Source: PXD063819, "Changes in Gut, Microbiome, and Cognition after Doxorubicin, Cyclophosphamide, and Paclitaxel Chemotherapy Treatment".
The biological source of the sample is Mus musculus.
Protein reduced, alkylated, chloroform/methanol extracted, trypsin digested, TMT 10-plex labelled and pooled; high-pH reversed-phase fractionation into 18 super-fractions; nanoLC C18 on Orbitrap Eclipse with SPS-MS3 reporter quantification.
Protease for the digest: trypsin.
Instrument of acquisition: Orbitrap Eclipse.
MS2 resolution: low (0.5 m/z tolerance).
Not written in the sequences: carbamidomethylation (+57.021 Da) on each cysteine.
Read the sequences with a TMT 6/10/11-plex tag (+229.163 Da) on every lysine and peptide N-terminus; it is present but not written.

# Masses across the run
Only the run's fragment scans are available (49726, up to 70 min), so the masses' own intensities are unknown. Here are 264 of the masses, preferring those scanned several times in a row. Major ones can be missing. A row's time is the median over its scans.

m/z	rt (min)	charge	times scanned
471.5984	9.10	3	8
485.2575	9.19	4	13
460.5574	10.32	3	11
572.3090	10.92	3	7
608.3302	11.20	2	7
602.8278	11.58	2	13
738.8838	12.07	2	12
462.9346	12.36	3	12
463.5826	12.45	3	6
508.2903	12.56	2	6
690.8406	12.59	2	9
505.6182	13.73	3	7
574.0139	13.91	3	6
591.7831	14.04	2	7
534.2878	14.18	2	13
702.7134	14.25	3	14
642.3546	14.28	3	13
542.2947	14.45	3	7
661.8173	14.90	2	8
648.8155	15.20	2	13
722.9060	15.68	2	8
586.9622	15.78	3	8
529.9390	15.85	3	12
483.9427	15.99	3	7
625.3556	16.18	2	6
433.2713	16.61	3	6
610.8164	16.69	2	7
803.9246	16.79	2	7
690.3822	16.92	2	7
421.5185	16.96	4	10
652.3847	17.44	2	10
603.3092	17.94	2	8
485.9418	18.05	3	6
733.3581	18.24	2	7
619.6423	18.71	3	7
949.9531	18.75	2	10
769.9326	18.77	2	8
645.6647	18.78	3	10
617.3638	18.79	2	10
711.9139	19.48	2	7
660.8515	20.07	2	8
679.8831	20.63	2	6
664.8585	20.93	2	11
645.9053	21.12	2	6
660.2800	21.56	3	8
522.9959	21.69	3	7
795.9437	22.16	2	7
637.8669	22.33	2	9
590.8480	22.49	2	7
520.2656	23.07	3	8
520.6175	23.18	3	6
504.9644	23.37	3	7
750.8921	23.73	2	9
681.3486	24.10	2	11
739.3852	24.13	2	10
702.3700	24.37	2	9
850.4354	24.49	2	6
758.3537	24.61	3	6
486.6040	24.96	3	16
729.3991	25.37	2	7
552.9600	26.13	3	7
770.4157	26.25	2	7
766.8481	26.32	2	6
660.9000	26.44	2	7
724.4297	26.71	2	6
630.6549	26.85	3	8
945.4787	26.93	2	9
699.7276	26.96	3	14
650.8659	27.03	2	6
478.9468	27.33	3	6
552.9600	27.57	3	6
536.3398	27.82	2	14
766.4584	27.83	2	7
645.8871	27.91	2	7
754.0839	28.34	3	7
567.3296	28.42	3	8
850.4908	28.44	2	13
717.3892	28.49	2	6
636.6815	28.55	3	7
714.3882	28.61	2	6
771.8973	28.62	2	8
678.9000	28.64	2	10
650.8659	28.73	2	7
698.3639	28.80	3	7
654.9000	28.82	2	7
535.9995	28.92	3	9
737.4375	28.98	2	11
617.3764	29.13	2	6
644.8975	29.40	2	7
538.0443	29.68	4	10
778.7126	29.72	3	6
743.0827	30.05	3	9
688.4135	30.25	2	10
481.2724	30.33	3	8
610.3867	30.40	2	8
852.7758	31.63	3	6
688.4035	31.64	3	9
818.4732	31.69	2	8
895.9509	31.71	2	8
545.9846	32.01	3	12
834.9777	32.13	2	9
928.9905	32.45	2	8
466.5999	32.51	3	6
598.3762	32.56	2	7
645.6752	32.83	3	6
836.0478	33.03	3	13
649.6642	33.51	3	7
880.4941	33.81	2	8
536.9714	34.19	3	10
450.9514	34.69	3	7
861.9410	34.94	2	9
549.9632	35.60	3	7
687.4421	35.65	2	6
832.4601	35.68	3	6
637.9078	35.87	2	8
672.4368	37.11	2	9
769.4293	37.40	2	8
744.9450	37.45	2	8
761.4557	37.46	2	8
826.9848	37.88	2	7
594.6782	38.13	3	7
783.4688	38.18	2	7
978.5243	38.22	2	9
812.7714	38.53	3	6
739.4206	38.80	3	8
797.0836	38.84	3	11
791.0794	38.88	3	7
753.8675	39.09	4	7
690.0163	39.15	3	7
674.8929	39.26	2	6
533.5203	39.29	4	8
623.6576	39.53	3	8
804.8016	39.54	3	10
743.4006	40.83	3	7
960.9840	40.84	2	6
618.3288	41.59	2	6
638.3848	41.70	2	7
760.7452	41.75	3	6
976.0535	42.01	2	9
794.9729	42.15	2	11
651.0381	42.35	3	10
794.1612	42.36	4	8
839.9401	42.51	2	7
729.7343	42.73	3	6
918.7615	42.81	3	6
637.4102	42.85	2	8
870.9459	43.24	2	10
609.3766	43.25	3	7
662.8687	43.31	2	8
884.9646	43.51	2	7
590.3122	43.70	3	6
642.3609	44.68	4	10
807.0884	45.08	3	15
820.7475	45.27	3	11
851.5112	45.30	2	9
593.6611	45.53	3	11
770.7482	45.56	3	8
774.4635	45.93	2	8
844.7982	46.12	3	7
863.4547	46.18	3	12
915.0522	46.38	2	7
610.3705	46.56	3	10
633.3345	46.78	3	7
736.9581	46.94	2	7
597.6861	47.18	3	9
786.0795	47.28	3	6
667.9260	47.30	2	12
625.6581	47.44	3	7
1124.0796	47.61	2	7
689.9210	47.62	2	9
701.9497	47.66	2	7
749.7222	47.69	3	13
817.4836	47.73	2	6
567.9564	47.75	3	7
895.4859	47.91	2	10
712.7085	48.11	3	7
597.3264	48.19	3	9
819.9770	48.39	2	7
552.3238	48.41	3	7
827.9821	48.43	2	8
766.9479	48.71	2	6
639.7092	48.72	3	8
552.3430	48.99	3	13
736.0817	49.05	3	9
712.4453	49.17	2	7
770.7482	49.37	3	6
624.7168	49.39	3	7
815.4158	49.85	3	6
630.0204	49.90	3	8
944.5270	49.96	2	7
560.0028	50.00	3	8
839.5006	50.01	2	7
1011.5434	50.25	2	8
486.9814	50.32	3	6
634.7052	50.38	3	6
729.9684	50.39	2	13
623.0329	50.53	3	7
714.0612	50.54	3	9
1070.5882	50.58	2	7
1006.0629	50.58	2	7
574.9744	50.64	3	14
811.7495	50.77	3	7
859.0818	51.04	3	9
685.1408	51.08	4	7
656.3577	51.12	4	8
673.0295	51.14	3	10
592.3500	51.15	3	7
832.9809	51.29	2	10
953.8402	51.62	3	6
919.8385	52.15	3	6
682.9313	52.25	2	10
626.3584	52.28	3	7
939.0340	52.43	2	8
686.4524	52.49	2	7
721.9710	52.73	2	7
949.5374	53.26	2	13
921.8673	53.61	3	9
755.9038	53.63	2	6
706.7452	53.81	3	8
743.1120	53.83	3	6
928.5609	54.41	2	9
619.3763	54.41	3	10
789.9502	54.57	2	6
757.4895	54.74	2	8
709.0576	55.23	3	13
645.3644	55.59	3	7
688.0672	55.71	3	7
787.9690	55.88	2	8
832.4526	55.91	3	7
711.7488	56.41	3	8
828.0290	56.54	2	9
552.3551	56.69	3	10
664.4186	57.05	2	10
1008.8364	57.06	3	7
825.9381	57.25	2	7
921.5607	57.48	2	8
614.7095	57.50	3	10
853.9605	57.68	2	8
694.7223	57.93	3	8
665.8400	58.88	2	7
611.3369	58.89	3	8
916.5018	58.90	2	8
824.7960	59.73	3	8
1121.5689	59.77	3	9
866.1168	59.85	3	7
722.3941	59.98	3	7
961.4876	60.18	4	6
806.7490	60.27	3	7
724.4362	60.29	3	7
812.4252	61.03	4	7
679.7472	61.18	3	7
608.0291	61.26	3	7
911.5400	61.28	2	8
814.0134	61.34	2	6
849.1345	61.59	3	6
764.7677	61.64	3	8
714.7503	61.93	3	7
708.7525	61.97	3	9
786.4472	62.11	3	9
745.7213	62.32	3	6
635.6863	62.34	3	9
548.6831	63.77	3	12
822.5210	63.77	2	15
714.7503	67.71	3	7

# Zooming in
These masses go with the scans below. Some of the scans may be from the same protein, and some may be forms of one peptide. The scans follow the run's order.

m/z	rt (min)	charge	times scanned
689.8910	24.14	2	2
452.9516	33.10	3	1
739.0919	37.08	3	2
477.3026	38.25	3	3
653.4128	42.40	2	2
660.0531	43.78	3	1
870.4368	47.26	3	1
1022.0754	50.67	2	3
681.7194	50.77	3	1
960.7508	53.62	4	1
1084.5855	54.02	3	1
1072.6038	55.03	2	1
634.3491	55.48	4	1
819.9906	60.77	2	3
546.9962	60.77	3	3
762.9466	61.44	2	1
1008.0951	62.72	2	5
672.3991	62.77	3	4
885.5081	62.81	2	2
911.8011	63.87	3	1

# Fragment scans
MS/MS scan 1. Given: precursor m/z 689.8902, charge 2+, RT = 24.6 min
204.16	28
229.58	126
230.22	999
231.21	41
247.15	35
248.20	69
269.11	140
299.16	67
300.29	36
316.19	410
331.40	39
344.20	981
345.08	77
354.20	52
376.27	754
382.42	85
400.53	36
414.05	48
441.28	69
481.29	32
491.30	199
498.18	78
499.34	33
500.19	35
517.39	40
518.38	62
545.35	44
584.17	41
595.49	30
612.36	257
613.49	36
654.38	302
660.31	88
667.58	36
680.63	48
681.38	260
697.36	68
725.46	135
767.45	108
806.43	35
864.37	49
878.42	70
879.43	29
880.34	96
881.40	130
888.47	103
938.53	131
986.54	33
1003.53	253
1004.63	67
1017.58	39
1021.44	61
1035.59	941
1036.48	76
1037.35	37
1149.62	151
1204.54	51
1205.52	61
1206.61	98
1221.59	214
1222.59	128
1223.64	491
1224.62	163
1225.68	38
Marked peaks: 344.20 [b1]; 1035.59 [y7]; 376.27 [y1]; 316.19 [a1]; 654.38 [y3]; 612.36 [b4]; 1003.53 [b7]; 491.30 [y2]; 725.46 [b5]; 938.53 [y6]; 881.40 [y5]; 767.45 [y4]; 888.47 [b6]; 498.18 [b3]; 1036.48 [y7 13C]; 441.28 [b2]; 1004.63 [b7 13C]; 518.38 [y7^2]; 1017.58 [y7-18]; 613.49 [b4 13C]; 499.34 [b3 13C]; 986.54 [b7-17]; 481.29 [b3-17]
What it could be: {"NPGNLYDK": "99%"}

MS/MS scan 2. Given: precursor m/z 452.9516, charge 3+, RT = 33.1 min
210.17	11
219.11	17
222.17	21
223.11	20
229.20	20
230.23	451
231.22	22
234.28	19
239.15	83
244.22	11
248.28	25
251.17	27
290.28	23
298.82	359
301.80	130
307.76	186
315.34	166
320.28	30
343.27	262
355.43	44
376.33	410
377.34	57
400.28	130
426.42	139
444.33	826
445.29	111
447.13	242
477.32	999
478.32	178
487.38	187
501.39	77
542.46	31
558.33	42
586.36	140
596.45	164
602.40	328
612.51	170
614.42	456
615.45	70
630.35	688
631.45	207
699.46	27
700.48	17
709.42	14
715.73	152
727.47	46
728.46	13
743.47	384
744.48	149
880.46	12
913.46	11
Marked peaks: 477.32 [y2]; 444.33 [b2]; 630.35 [b3]; 614.42 [y3]; 376.33 [y1]; 743.47 [b4]; 602.40 [a3]; 343.27 [b1]; 447.13 [parent-18^3]; 631.45 [b3 13C]; 307.76 [y3^2]; 478.32 [y2 13C]; 315.34 [a1]; 596.45 [y3-18]; 744.48 [b4 13C]; 445.29 [b2 13C]; 239.15 [y2^2]; 615.45 [y3 13C]; 377.34 [y1 13C]; 727.47 [y4]; 355.43 [y4-18^2]; 728.46 [y4 13C]
What it could be: {"ITWLHTK": "99%"}

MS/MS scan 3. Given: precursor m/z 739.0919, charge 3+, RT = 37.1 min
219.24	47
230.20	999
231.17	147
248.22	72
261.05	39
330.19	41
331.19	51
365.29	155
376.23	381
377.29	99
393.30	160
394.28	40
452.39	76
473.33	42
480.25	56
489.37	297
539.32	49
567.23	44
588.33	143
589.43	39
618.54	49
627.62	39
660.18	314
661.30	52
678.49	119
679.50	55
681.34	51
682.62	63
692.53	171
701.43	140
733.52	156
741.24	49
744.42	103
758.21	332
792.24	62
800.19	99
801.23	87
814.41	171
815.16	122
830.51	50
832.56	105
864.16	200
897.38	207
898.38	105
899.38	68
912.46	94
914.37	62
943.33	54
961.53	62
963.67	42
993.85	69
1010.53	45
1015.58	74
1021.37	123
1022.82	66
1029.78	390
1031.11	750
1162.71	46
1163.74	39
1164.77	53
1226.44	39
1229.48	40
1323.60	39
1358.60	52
Marked peaks: 376.23 [y1]; 758.21 [b9^2]; 660.18 [y7^2]; 489.37 [y2]; 897.38 [b6]; 864.16 [b11^2]; 814.41 [b10^2]; 692.53 [b8^2]; 393.30 [b1]; 365.29 [a1]; 588.33 [y3]; 701.43 [y4]; 898.38 [b6 13C]; 832.56 [y5]; 377.29 [y1 13C]; 912.46 [y12^2]; 961.53 [y6]; 480.25 [b2]; 681.34 [b4]; 539.32 [a3]; 567.23 [b3]; 394.28 [b1 13C]; 589.43 [y3 13C]
What it could be: {"YSSNTDKEMLVLK": "99%"}

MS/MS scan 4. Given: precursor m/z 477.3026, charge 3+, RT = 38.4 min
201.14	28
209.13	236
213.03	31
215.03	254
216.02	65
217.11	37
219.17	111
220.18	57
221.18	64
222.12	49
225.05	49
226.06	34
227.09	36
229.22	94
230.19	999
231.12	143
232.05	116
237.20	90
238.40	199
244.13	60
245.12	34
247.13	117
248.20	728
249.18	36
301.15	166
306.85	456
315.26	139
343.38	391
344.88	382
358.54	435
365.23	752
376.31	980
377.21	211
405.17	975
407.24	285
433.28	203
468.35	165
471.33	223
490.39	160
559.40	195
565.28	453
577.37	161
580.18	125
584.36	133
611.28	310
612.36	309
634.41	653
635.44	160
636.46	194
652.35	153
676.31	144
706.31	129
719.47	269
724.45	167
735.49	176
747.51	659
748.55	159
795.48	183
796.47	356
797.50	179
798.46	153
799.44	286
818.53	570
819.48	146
Marked peaks: 376.31 [y1]; 365.23 [b5-18^2]; 747.51 [b5]; 634.41 [b4]; 818.53 [b6]; 306.85 [y3^2]; 343.38 [b1]; 796.47 [y5]; 377.21 [y1 13C]; 238.40 [y2^2]; 559.40 [b3-18]; 797.50 [y5 13C]; 577.37 [b3]; 635.44 [b4 13C]; 490.39 [b2]; 748.55 [b5 13C]; 819.48 [b6 13C]; 315.26 [a1]
What it could be: {"LFSGLAHVK": "99%"}

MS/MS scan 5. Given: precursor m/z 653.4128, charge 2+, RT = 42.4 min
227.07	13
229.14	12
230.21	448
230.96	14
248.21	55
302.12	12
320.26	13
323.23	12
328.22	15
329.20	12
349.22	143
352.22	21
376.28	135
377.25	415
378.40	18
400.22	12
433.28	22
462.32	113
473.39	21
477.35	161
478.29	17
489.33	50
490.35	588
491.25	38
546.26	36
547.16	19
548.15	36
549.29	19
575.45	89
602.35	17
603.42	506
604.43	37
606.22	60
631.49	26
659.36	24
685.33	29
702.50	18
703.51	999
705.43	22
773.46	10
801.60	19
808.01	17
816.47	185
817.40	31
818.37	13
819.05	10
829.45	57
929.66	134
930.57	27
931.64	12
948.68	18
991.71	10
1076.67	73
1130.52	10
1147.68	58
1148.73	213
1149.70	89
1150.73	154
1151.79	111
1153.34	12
Marked peaks: 703.51 [y4]; 490.35 [b2]; 603.42 [b3]; 377.25 [b1]; 816.47 [y5]; 477.35 [y2]; 349.22 [a1]; 376.28 [y1]; 929.66 [y6]; 462.32 [a2]; 575.45 [a3]; 829.45 [b5]; 491.25 [b2 13C]; 604.43 [b3 13C]; 817.40 [y5 13C]; 685.33 [y4-18]; 930.57 [b6]; 473.39 [b2-17]; 352.22 [y4^2]; 378.40 [b1 13C]; 478.29 [y2 13C]; 931.64 [b6 13C]
What it could be: {"FLLPETK": "99%"}

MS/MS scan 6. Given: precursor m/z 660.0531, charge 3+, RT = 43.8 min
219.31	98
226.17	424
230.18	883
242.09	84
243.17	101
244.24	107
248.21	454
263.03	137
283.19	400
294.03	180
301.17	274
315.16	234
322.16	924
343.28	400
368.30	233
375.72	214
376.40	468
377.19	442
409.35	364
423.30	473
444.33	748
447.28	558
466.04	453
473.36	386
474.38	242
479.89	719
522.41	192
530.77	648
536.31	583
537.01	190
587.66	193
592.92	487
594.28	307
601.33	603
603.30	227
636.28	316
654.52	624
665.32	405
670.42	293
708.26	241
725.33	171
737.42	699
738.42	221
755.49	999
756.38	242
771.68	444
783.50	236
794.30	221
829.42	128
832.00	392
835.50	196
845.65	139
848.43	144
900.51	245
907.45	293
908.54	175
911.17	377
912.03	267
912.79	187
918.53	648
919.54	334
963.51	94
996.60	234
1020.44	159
Marked peaks: 322.16 [y2]; 479.89 [b5^2]; 536.31 [b6^2]; 592.92 [b7^2]; 423.30 [b4^2]; 771.68 [b11^2]; 636.28 [y5]; 907.45 [y8]; 794.30 [y7]; 908.54 [y8 13C]; 1020.44 [y9]; 845.65 [b4]; 829.42 [b12^2]; 219.31 [y3^2]
What it could be: {"KGSNLLLSAAQDFR": "90%"}

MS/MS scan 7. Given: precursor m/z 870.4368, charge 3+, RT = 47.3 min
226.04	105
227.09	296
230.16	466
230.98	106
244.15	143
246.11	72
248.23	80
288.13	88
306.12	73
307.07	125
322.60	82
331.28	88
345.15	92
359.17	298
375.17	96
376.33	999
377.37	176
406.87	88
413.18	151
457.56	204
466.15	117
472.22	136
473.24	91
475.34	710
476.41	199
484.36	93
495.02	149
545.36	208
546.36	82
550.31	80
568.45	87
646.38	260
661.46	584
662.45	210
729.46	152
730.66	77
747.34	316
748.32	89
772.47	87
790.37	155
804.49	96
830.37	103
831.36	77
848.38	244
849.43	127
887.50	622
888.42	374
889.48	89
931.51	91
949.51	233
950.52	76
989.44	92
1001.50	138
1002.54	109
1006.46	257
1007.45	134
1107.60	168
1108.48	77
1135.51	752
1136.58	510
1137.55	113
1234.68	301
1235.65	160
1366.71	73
Marked peaks: 376.33 [y1]; 1135.51 [b8]; 475.34 [y2]; 887.50 [y5]; 661.46 [y3]; 1136.58 [b8 13C]; 888.42 [y5 13C]; 747.34 [b4]; 1234.68 [b9]; 359.17 [b1]; 646.38 [b3]; 1006.46 [b7]; 848.38 [b5]; 949.51 [b6]; 662.45 [y3 13C]; 545.36 [b2]; 476.41 [y2 13C]; 377.37 [y1 13C]; 1235.65 [b9 13C]; 790.37 [y4]; 1001.50 [y6]; 1007.45 [b7 13C]; 849.43 [b5 13C]; 1002.54 [y6 13C]; 830.37 [b5-18]; 931.51 [b6-18]; 748.32 [b4 13C]; 331.28 [a1 or y3^2]; 772.47 [y4-18]; 568.45 [b8^2]; 546.36 [b2 13C]; 950.52 [b6 13C]
What it could be: {"EWTTTTGEVMNENPEWVK": "99%"}

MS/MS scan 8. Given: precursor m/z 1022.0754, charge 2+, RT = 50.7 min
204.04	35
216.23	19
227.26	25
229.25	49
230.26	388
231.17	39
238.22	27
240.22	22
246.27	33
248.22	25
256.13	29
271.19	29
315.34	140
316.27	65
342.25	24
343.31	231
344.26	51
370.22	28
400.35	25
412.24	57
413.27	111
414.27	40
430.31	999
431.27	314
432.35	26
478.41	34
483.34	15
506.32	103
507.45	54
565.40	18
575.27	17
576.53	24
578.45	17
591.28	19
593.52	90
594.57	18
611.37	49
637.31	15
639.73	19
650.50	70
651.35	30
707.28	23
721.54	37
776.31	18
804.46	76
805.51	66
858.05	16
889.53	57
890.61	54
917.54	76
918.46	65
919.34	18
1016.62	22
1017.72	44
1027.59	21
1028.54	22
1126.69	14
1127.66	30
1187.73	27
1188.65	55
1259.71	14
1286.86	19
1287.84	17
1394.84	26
Marked peaks: 430.31 [y4]; 431.27 [y4 13C]; 343.31 [b1]; 315.34 [a1]; 413.27 [y4-17]; 506.32 [b2]; 593.52 [b3]; 917.54 [b7]; 804.46 [b6]; 650.50 [b4]; 412.24 [y4-18]; 889.53 [a7]; 229.25 [y2-17]; 414.27 [y4-17 13C]; 478.41 [a2]; 246.27 [y2]; 651.35 [b4 13C]; 1187.73 [b10]; 1016.62 [b8]; 1027.59 [y10]; 1286.86 [b11]; 565.40 [a3]; 594.57 [b3 13C]; 1287.84 [b11 13C]
What it could be: {"LYSGPGIVGNVLVDPSAR": "99%"}

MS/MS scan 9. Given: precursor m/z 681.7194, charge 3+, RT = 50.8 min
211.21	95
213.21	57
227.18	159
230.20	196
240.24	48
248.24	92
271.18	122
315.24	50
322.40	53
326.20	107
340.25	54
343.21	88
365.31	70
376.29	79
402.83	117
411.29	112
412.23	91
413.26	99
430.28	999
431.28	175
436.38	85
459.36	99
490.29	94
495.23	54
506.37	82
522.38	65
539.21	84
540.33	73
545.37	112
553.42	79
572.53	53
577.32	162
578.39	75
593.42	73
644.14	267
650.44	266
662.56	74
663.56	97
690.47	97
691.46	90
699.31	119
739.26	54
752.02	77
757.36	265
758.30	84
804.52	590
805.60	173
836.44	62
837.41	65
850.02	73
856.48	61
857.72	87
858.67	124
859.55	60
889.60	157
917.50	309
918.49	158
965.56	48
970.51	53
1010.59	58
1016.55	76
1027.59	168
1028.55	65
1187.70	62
Same neutral mass as scan 8, in a different charge state and at about the same time. Recurring here: that scan's b3, b4, b6, b7, b8, b10, y4 and y10.
Marked peaks: 430.28 [y4]; 804.52 [b6]; 917.50 [b7]; 644.14 [b11^2 or y6]; 650.44 [b4]; 757.36 [y7]; 431.28 [y4 13C]; 805.60 [b6 13C]; 1027.59 [y10]; 918.49 [b7 13C]; 889.60 [a7]; 545.37 [y5]; 413.26 [y4-17]; 343.21 [b1]; 758.30 [y7 13C]; 506.37 [b2]; 1016.55 [b8]; 593.42 [b3]; 1028.55 [y10 13C]; 1187.70 [b10]; 856.48 [y8]; 1010.59 [y10-17]; 970.51 [y9]
What it could be: {"LYSGPGIVGNVLVDPSAR": "99%"}

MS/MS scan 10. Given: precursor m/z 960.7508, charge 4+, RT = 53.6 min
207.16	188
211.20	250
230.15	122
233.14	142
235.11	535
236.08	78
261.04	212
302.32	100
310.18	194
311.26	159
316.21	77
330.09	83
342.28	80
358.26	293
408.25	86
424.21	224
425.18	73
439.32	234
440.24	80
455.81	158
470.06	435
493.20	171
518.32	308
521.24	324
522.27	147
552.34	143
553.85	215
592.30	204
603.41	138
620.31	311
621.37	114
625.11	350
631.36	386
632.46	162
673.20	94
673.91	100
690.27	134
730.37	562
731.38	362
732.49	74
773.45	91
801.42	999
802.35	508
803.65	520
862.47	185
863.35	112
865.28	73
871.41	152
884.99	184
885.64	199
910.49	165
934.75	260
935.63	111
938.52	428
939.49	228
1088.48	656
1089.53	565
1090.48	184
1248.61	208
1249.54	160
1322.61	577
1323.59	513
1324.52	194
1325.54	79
Marked peaks: 801.42 [b5]; 1088.48 [y10]; 1322.61 [y12]; 1089.53 [y10 13C]; 730.37 [b4]; 803.65 [b12^2]; 1323.59 [y12 13C]; 802.35 [b5 13C]; 470.06 [b6^2]; 938.52 [b6 or y17^2]; 631.36 [b3]; 625.11 [b9^2]; 518.32 [b2 or b7^2]; 358.26 [b1]; 934.75 [b14^2]; 211.20 [y3^2]; 1248.61 [b9 or y22^2]; 862.47 [y8]; 884.99 [b13^2]; 910.49 [a6]; 632.46 [b3 13C]; 522.27 [y4]; 603.41 [a3]; 690.27 [y6]; 863.35 [y8 13C]; 673.20 [y6-17 or b10^2]; 773.45 [a5]; 316.21 [b3^2]
What it could be: {"QCIVAHPVNPPYYVPLVELVPHPETAPATMDR": "99%"}

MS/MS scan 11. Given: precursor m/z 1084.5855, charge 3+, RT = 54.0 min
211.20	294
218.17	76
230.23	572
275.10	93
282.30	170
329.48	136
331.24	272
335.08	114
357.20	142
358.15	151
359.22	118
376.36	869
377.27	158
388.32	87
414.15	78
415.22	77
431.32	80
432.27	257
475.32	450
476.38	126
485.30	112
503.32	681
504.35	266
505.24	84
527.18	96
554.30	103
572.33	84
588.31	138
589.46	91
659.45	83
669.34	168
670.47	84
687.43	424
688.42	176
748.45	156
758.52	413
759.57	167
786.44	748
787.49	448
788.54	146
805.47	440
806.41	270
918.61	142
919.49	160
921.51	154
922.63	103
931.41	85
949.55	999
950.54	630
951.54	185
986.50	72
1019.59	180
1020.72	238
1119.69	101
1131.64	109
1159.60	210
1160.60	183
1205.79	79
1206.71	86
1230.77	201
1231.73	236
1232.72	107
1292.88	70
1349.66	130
Marked peaks: 949.55 [b7]; 376.36 [y1]; 786.44 [b6]; 503.32 [b3]; 950.54 [b7 13C]; 475.32 [y2]; 787.49 [b6 13C]; 805.47 [y5]; 687.43 [b5]; 758.52 [a6]; 331.24 [b1]; 806.41 [y5 13C]; 504.35 [b3 13C]; 432.27 [b2]; 1159.60 [b9]; 1230.77 [b10]; 1160.60 [b9 13C]; 1019.59 [y7]; 688.42 [b5 13C]; 669.34 [b5-18]; 377.27 [y1 13C]; 748.45 [y4]; 921.51 [a7]; 918.61 [y6]; 588.31 [y3]; 1349.66 [y11]; 476.38 [y2 13C]; 485.30 [b3-18]; 1131.64 [a9]; 572.33 [a4]; 670.47 [b5-18 13C]; 659.45 [a5]; 1205.79 [y9]; 414.15 [b2-18]; 1292.88 [y10]
What it could be: {"TTAPSVYPLAPVCGGTTGSSVTLGCLVK": "99%"}

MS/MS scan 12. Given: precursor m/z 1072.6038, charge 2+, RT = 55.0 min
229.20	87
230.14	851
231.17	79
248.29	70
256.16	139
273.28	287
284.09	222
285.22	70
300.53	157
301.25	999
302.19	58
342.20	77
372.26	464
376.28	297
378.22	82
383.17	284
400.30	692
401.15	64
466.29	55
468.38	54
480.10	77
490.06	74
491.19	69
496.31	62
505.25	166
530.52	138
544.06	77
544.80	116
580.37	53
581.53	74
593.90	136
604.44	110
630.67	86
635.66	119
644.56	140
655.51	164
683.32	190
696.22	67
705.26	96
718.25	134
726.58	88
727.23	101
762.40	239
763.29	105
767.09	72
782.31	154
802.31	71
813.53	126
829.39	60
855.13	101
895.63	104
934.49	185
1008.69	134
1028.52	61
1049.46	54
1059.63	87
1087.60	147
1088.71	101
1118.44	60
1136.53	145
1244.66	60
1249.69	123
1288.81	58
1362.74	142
Marked peaks: 301.25 [b1]; 400.30 [b2]; 372.26 [a2]; 376.28 [y1]; 273.28 [a1]; 762.40 [y5]; 683.32 [b4]; 934.49 [y7]; 505.25 [y2]; 1136.53 [y9]; 1362.74 [y11]; 1008.69 [b7]; 1249.69 [y10 or b10-18]; 604.44 [y3]; 763.29 [y5 13C]; 895.63 [b6]; 401.15 [b2 13C]; 1118.44 [y9-18]; 1049.46 [y8]
What it could be: {"AVPWVILSDGDGTVEK": "99%"}

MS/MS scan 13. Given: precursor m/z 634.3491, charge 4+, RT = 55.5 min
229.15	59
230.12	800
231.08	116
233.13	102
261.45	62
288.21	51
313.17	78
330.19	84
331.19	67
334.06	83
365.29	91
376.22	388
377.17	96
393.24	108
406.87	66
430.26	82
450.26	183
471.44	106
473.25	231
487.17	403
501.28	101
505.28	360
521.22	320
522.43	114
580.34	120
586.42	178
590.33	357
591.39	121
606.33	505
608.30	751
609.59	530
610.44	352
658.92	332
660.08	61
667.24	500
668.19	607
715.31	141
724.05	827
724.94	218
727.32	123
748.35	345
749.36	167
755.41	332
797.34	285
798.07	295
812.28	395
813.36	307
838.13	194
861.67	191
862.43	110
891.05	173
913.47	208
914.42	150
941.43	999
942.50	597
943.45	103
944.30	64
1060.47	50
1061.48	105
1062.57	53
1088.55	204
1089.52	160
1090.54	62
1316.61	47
Marked peaks: 941.43 [b7]; 724.05 [y8^2]; 608.30 [b4]; 942.50 [b7 13C]; 812.28 [b6]; 376.22 [y1]; 505.28 [y2]; 748.35 [y4]; 755.41 [b5]; 658.92 [b10^2]; 521.22 [b3]; 797.34 [y9^2]; 913.47 [a7]; 1088.55 [b8]; 450.26 [b2]; 749.36 [y4 13C]; 1089.52 [b8 13C]; 727.32 [a5]; 393.24 [b1]; 471.44 [b7^2]; 377.17 [y1 13C]; 365.29 [a1]; 406.87 [b6^2]; 1060.47 [a8]; 1316.61 [b10]
What it could be: {"YGASFGEFIDKLNEEK": "99%"}

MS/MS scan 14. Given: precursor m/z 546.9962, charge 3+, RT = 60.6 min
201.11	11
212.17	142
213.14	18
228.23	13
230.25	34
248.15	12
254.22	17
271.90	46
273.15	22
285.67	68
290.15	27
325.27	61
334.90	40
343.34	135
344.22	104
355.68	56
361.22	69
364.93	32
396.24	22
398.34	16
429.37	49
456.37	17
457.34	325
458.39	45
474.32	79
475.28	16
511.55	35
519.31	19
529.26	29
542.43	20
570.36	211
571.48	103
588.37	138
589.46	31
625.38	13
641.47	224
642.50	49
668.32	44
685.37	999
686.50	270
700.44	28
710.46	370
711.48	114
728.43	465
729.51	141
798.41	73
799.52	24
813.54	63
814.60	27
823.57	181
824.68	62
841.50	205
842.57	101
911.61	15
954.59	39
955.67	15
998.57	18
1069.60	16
Marked peaks: 685.37 [y6]; 728.43 [b5]; 710.46 [b5-18]; 457.34 [b2]; 686.50 [y6 13C]; 641.47 [b4]; 570.36 [b3]; 841.50 [b6]; 823.57 [b6-18]; 729.51 [b5 13C]; 588.37 [y5]; 343.34 [y6^2]; 571.48 [b3 13C]; 842.57 [b6 13C]; 474.32 [y4]; 798.41 [y7]; 361.22 [y3]; 824.68 [b6-18 13C]; 642.50 [b4 13C]; 429.37 [a2]; 458.39 [b2 13C]; 668.32 [y6-17]; 954.59 [b7]; 589.46 [y5 13C]; 700.44 [a5]; 290.15 [y2]; 799.52 [y7 13C]; 273.15 [y2-17]; 998.57 [y9]; 1069.60 [y10]; 475.28 [y4 13C]; 911.61 [y8]; 955.67 [b7 13C]
What it could be: {"NLIASLIPNIADR": "99%"}

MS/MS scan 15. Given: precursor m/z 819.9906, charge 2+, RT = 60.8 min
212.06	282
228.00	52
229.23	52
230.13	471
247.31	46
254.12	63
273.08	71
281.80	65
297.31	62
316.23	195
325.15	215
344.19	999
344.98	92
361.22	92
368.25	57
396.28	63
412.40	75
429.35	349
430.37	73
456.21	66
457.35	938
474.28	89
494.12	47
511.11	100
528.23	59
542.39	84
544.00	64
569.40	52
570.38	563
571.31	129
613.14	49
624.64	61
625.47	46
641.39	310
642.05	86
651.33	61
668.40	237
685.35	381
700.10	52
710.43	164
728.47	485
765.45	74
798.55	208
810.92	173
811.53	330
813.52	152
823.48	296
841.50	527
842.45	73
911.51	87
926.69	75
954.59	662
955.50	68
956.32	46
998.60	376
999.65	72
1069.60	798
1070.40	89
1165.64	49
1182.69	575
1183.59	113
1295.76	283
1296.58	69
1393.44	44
The same neutral mass as scan 14, at another charge and at about the same time. Recurring here: that scan's b7, y3, y4, y6, y7, y8, y9 and y10.
Marked peaks: 344.19 [b1]; 457.35 [b2]; 1069.60 [y10]; 954.59 [b7]; 1182.69 [y11]; 570.38 [b3]; 841.50 [b6]; 728.47 [b5]; 685.35 [y6]; 998.60 [y9]; 429.35 [a2]; 641.39 [b4]; 823.48 [b6-18]; 1295.76 [y12]; 668.40 [y6-17]; 798.55 [y7]; 316.23 [a1]; 810.92 [parent-18^2]; 710.43 [b5-18]; 813.52 [a6]; 1183.59 [y11 13C]; 361.22 [y3]; 474.28 [y4]; 911.51 [y8]; 542.39 [a3]; 926.69 [a7]; 842.45 [b6 13C]; 999.65 [y9 13C]; 273.08 [y2-17]; 1296.58 [y12 13C]; 955.50 [b7 13C]
What it could be: {"NLIASLIPNIADR": "99%"}

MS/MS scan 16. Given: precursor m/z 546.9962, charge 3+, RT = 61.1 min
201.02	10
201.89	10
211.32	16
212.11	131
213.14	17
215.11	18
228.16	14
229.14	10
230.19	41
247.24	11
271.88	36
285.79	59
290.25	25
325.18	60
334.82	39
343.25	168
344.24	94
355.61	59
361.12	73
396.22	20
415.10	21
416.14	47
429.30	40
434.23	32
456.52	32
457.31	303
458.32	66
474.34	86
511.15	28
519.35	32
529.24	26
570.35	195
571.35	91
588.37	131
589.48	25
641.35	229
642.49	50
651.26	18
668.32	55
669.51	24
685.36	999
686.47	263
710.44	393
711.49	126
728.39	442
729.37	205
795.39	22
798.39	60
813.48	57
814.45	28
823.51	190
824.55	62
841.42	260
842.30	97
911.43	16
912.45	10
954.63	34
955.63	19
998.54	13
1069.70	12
The same precursor as scan 14. Shared peaks include scan 14's y2, y3, y4, y5, y6, y6^2, y7 and y9.
Marked peaks: 685.36 [y6]; 728.39 [b5]; 710.44 [b5-18]; 457.31 [b2]; 686.47 [y6 13C]; 841.42 [b6]; 641.35 [b4]; 729.37 [b5 13C]; 570.35 [b3]; 823.51 [b6-18]; 343.25 [y6^2]; 588.37 [y5]; 711.49 [b5-18 13C]; 842.30 [b6 13C]; 571.35 [b3 13C]; 474.34 [y4]; 361.12 [y3]; 458.32 [b2 13C]; 824.55 [b6-18 13C]; 798.39 [y7]; 668.32 [y6-17]; 642.49 [b4 13C]; 429.30 [a2]; 954.63 [b7]; 456.52 [y8^2]; 290.25 [y2]; 589.48 [y5 13C]; 669.51 [y6-17 13C]; 955.63 [b7 13C]; 998.54 [y9]
What it could be: {"NLIASLIPNIADR": "99%"}

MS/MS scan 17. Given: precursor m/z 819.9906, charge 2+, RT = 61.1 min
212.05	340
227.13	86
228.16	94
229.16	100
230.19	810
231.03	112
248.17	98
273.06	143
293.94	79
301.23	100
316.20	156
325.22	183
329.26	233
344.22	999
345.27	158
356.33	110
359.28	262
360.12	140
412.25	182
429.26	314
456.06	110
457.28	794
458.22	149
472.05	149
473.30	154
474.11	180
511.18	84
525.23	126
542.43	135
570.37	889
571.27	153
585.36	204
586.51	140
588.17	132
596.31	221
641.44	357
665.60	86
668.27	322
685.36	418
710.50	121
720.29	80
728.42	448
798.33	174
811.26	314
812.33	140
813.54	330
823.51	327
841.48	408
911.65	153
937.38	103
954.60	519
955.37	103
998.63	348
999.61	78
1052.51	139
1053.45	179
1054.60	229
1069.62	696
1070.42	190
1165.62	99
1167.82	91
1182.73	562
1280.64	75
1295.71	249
The same precursor as scan 15 and at about the same time. Shared peaks include that scan's b7, y6, y7, y8, y9, y10, y11 and y12.
Marked peaks: 344.22 [b1]; 570.37 [b3]; 457.28 [b2]; 1069.62 [y10]; 1182.73 [y11]; 954.60 [b7]; 728.42 [b5]; 685.36 [y6]; 841.48 [b6]; 641.44 [b4]; 998.63 [y9]; 823.51 [b6-18]; 811.26 [parent-18^2]; 429.26 [a2]; 1295.71 [y12]; 798.33 [y7]; 316.20 [a1]; 911.65 [y8]; 458.22 [b2 13C]; 273.06 [y2-17]; 542.43 [a3]; 588.17 [y5]; 710.50 [b5-18]; 1165.62 [b9 or y11-17]; 999.61 [y9 13C]
What it could be: {"NLIASLIPNIADR": "99%"}

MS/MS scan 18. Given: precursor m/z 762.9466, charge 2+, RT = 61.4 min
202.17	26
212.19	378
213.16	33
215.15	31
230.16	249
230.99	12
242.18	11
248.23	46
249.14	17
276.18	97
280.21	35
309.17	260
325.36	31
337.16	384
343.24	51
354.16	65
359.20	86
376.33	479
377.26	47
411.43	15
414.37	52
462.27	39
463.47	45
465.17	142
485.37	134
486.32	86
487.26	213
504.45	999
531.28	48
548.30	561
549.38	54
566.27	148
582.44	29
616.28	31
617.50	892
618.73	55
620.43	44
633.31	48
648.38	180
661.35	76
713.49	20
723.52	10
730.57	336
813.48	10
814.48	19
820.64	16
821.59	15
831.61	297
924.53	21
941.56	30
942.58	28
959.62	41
Marked peaks: 376.33 [y1]; 337.16 [y4^2]; 487.26 [b2]; 359.20 [y1-17]; 377.26 [y1 13C]; 616.28 [b3]
What it could be: {"RTEHVAEPK": "60%"}

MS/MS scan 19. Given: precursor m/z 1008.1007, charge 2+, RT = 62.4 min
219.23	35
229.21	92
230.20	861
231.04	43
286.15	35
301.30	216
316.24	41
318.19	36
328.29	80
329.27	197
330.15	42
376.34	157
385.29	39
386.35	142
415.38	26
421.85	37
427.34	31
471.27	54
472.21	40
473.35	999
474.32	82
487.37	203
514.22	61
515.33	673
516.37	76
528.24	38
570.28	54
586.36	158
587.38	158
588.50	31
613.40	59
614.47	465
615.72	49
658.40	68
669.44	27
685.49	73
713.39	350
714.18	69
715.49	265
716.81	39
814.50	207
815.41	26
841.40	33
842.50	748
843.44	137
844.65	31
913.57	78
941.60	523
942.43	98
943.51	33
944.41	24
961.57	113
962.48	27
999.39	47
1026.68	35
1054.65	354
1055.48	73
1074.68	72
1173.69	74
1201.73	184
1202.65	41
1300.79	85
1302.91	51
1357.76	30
Marked peaks: 473.35 [y2]; 842.50 [b6]; 515.33 [b3]; 941.60 [b7]; 614.47 [b4]; 1054.65 [b8]; 713.39 [b5]; 715.49 [y5]; 301.30 [a1]; 814.50 [y6]; 487.37 [a3]; 329.27 [b1]; 1201.73 [b9]; 586.36 [a4]; 587.38 [y3]; 376.34 [y1]; 386.35 [b2]; 843.44 [b6 13C]; 961.57 [y7]; 942.43 [b7 13C]; 1300.79 [b10]; 474.32 [y2 13C]; 913.57 [a7]; 516.37 [b3 13C]; 685.49 [a5]; 1055.48 [b8 13C]; 1074.68 [y8]; 658.40 [y4]; 570.28 [y3-17]; 1302.91 [y10]; 1202.65 [b9 13C]; 1026.68 [a8]; 588.50 [y3 13C]; 1357.76 [b11]; 962.48 [y7 13C]; 815.41 [y6 13C]
What it could be: {"VGEVVEVIFVGANPK": "99%"}

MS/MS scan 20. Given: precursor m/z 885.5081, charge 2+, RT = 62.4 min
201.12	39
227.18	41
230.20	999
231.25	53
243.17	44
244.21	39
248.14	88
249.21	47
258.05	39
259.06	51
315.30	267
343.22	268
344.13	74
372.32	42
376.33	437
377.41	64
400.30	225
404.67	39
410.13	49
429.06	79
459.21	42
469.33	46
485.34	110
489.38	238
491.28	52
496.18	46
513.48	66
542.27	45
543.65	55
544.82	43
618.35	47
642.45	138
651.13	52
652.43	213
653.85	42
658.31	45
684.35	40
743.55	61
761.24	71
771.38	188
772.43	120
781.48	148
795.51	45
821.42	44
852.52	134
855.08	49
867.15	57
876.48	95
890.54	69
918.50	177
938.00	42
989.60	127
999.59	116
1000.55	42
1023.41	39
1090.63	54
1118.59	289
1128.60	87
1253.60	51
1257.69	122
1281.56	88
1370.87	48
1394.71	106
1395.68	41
Marked peaks: 376.33 [y1]; 1118.59 [b8]; 343.22 [b1]; 315.30 [a1]; 489.38 [y2]; 400.30 [b2]; 652.43 [y3]; 771.38 [b5]; 918.50 [b6]; 781.48 [y4]; 642.45 [b4]; 852.52 [y5]; 989.60 [b7]; 1257.69 [y8]; 772.43 [b5 13C]; 999.59 [y6]; 485.34 [a3]; 1394.71 [b10]; 876.48 [parent-18^2]; 1281.56 [b9]; 1128.60 [y7]; 890.54 [a6]; 513.48 [b3]; 377.41 [y1 13C]; 743.55 [a5]; 1090.63 [a8]; 1370.87 [y9]; 1000.55 [y6 13C]; 372.32 [a2]; 1395.68 [b10 13C]
What it could be: {"IGIEEFAEYLK": "99%"}

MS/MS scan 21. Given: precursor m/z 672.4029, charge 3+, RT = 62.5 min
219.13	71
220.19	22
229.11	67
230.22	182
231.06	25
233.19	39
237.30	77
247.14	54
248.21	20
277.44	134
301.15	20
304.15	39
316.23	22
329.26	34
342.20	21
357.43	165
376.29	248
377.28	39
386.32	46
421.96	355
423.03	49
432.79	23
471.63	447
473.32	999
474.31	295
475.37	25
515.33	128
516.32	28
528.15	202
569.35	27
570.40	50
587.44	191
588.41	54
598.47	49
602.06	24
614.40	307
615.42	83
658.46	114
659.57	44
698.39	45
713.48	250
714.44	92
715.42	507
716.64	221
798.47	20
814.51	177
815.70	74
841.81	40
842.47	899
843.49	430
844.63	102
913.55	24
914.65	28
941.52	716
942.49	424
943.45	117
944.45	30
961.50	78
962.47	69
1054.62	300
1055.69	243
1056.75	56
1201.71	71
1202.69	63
Same neutral mass as scan 19, at another charge and at about the same time. Shared peaks include that scan's b8, b9, y1, y2, y4, y5, y6 and y7.
Marked peaks: 473.32 [y2]; 842.47 [b6]; 941.52 [b7]; 715.42 [y5]; 471.63 [b7^2]; 843.49 [b6 13C]; 942.49 [b7 13C]; 421.96 [b6^2]; 614.40 [b4]; 1054.62 [b8]; 474.31 [y2 13C]; 713.48 [b5]; 376.29 [y1]; 1055.69 [b8 13C]; 528.15 [b8^2]; 587.44 [y3 or y9^2]; 814.51 [y6]; 357.43 [b5^2]; 515.33 [b3]; 658.46 [y4]; 714.44 [b5 13C]; 615.42 [b4 13C]; 961.50 [y7]; 237.30 [y2^2]; 1201.71 [b9]; 1202.69 [b9 13C]; 570.40 [y3-17]; 386.32 [b2]; 698.39 [y5-17]; 659.57 [y4 13C]; 377.28 [y1 13C]; 329.26 [b1]; 516.32 [b3 13C]; 569.35 [y3-18]
What it could be: {"VGEVVEVIFVGANPK": "99%"}

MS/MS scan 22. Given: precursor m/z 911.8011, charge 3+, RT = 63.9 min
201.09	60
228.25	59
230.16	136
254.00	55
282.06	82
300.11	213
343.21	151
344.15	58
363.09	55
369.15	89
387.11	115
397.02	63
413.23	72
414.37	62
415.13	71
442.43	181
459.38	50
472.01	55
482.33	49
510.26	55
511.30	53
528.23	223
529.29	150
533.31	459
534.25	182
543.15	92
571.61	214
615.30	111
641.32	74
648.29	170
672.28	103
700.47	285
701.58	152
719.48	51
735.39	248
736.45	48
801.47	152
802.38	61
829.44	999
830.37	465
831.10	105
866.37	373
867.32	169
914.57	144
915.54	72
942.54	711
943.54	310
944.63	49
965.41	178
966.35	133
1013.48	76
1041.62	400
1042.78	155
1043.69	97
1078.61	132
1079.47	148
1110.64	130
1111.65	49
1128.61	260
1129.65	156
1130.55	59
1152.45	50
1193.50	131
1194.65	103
Marked peaks: 829.44 [b5]; 942.54 [b6]; 830.37 [b5 13C]; 533.31 [y5]; 1041.62 [b7]; 866.37 [y8]; 943.54 [b6 13C]; 700.47 [b4]; 1128.61 [b8]; 735.39 [y7]; 534.25 [y5 13C]; 442.43 [b2]; 965.41 [y9]; 648.29 [y6]; 867.32 [y8 13C]; 1042.78 [b7 13C]; 701.58 [b4 13C]; 801.47 [a5]; 343.21 [b1]; 914.57 [a6]; 966.35 [y9 13C]; 1078.61 [y10]; 1193.50 [y11]; 1110.64 [b8-18]; 1194.65 [y11 13C]; 363.09 [y3]; 1111.65 [b8-18 13C]; 736.45 [y7 13C]
What it could be: {"LVEEEIVSPSDLDLVMSDGLGMR": "99%"}

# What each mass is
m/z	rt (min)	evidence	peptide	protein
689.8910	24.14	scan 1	NPGNLYDK	Stt3b
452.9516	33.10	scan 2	ITWLHTK	Cd48
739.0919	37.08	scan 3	YSSNTDKEMLVLK	Asah2
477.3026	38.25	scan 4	LFSGLAHVK	Cryl1
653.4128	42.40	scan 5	FLLPETK	Cant1 (or a close relative)
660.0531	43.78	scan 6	KGSNLLLSAAQDFR	Cant1
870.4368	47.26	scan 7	EWTTTTGEVMNENPEWVK	Cant1
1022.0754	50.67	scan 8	LYSGPGIVGNVLVDPSAR	Gmppb
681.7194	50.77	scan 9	LYSGPGIVGNVLVDPSAR	Gmppb
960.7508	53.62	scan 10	QCIVAHPVNPPYYVPLVELVPHPETAPATMDR	Cryl1
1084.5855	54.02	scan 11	TTAPSVYPLAPVCGGTTGSSVTLGCLVK	Ig-like domain-containing protein (Q9D8L4)
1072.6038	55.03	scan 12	AVPWVILSDGDGTVEK	Cant1
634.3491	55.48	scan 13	YGASFGEFIDKLNEEK	Atp5pb
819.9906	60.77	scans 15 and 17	NLIASLIPNIADR	Asah2
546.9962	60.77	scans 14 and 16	NLIASLIPNIADR	Asah2
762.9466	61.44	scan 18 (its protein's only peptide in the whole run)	RTEHVAEPK (uncertain)	Mgarp, if the peptide is right (rests on one peptide)
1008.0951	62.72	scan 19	VGEVVEVIFVGANPK	Asah2
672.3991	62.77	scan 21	VGEVVEVIFVGANPK	Asah2
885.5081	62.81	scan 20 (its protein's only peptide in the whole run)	IGIEEFAEYLK	Lpcat2 (rests on one peptide)
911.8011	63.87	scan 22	LVEEEIVSPSDLDLVMSDGLGMR	Cryl1

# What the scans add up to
- Scans 3, 14, 15, 16, 17, 19 and 21: 3 peptides of Neutral ceramidase (Asah2, Q9JHE3). These scans cover residues 249-261, 612-624 and 644-658 of its 756 residues.
- Scans 4, 10 and 22: 3 peptides of Lambda-crystallin homolog (Cryl1, Q99KP3). These scans cover residues 131-171 and 209-231 of its 319 residues.
- Scans 5, 6, 7 and 12: 4 peptides of Soluble calcium-activated nucleotidase 1 (Cant1, Q8VCF1). These scans cover residues 197-212, 234-251, 317-330 and 385-391 of its 403 residues. 1 of the peptides could also come from a close relative.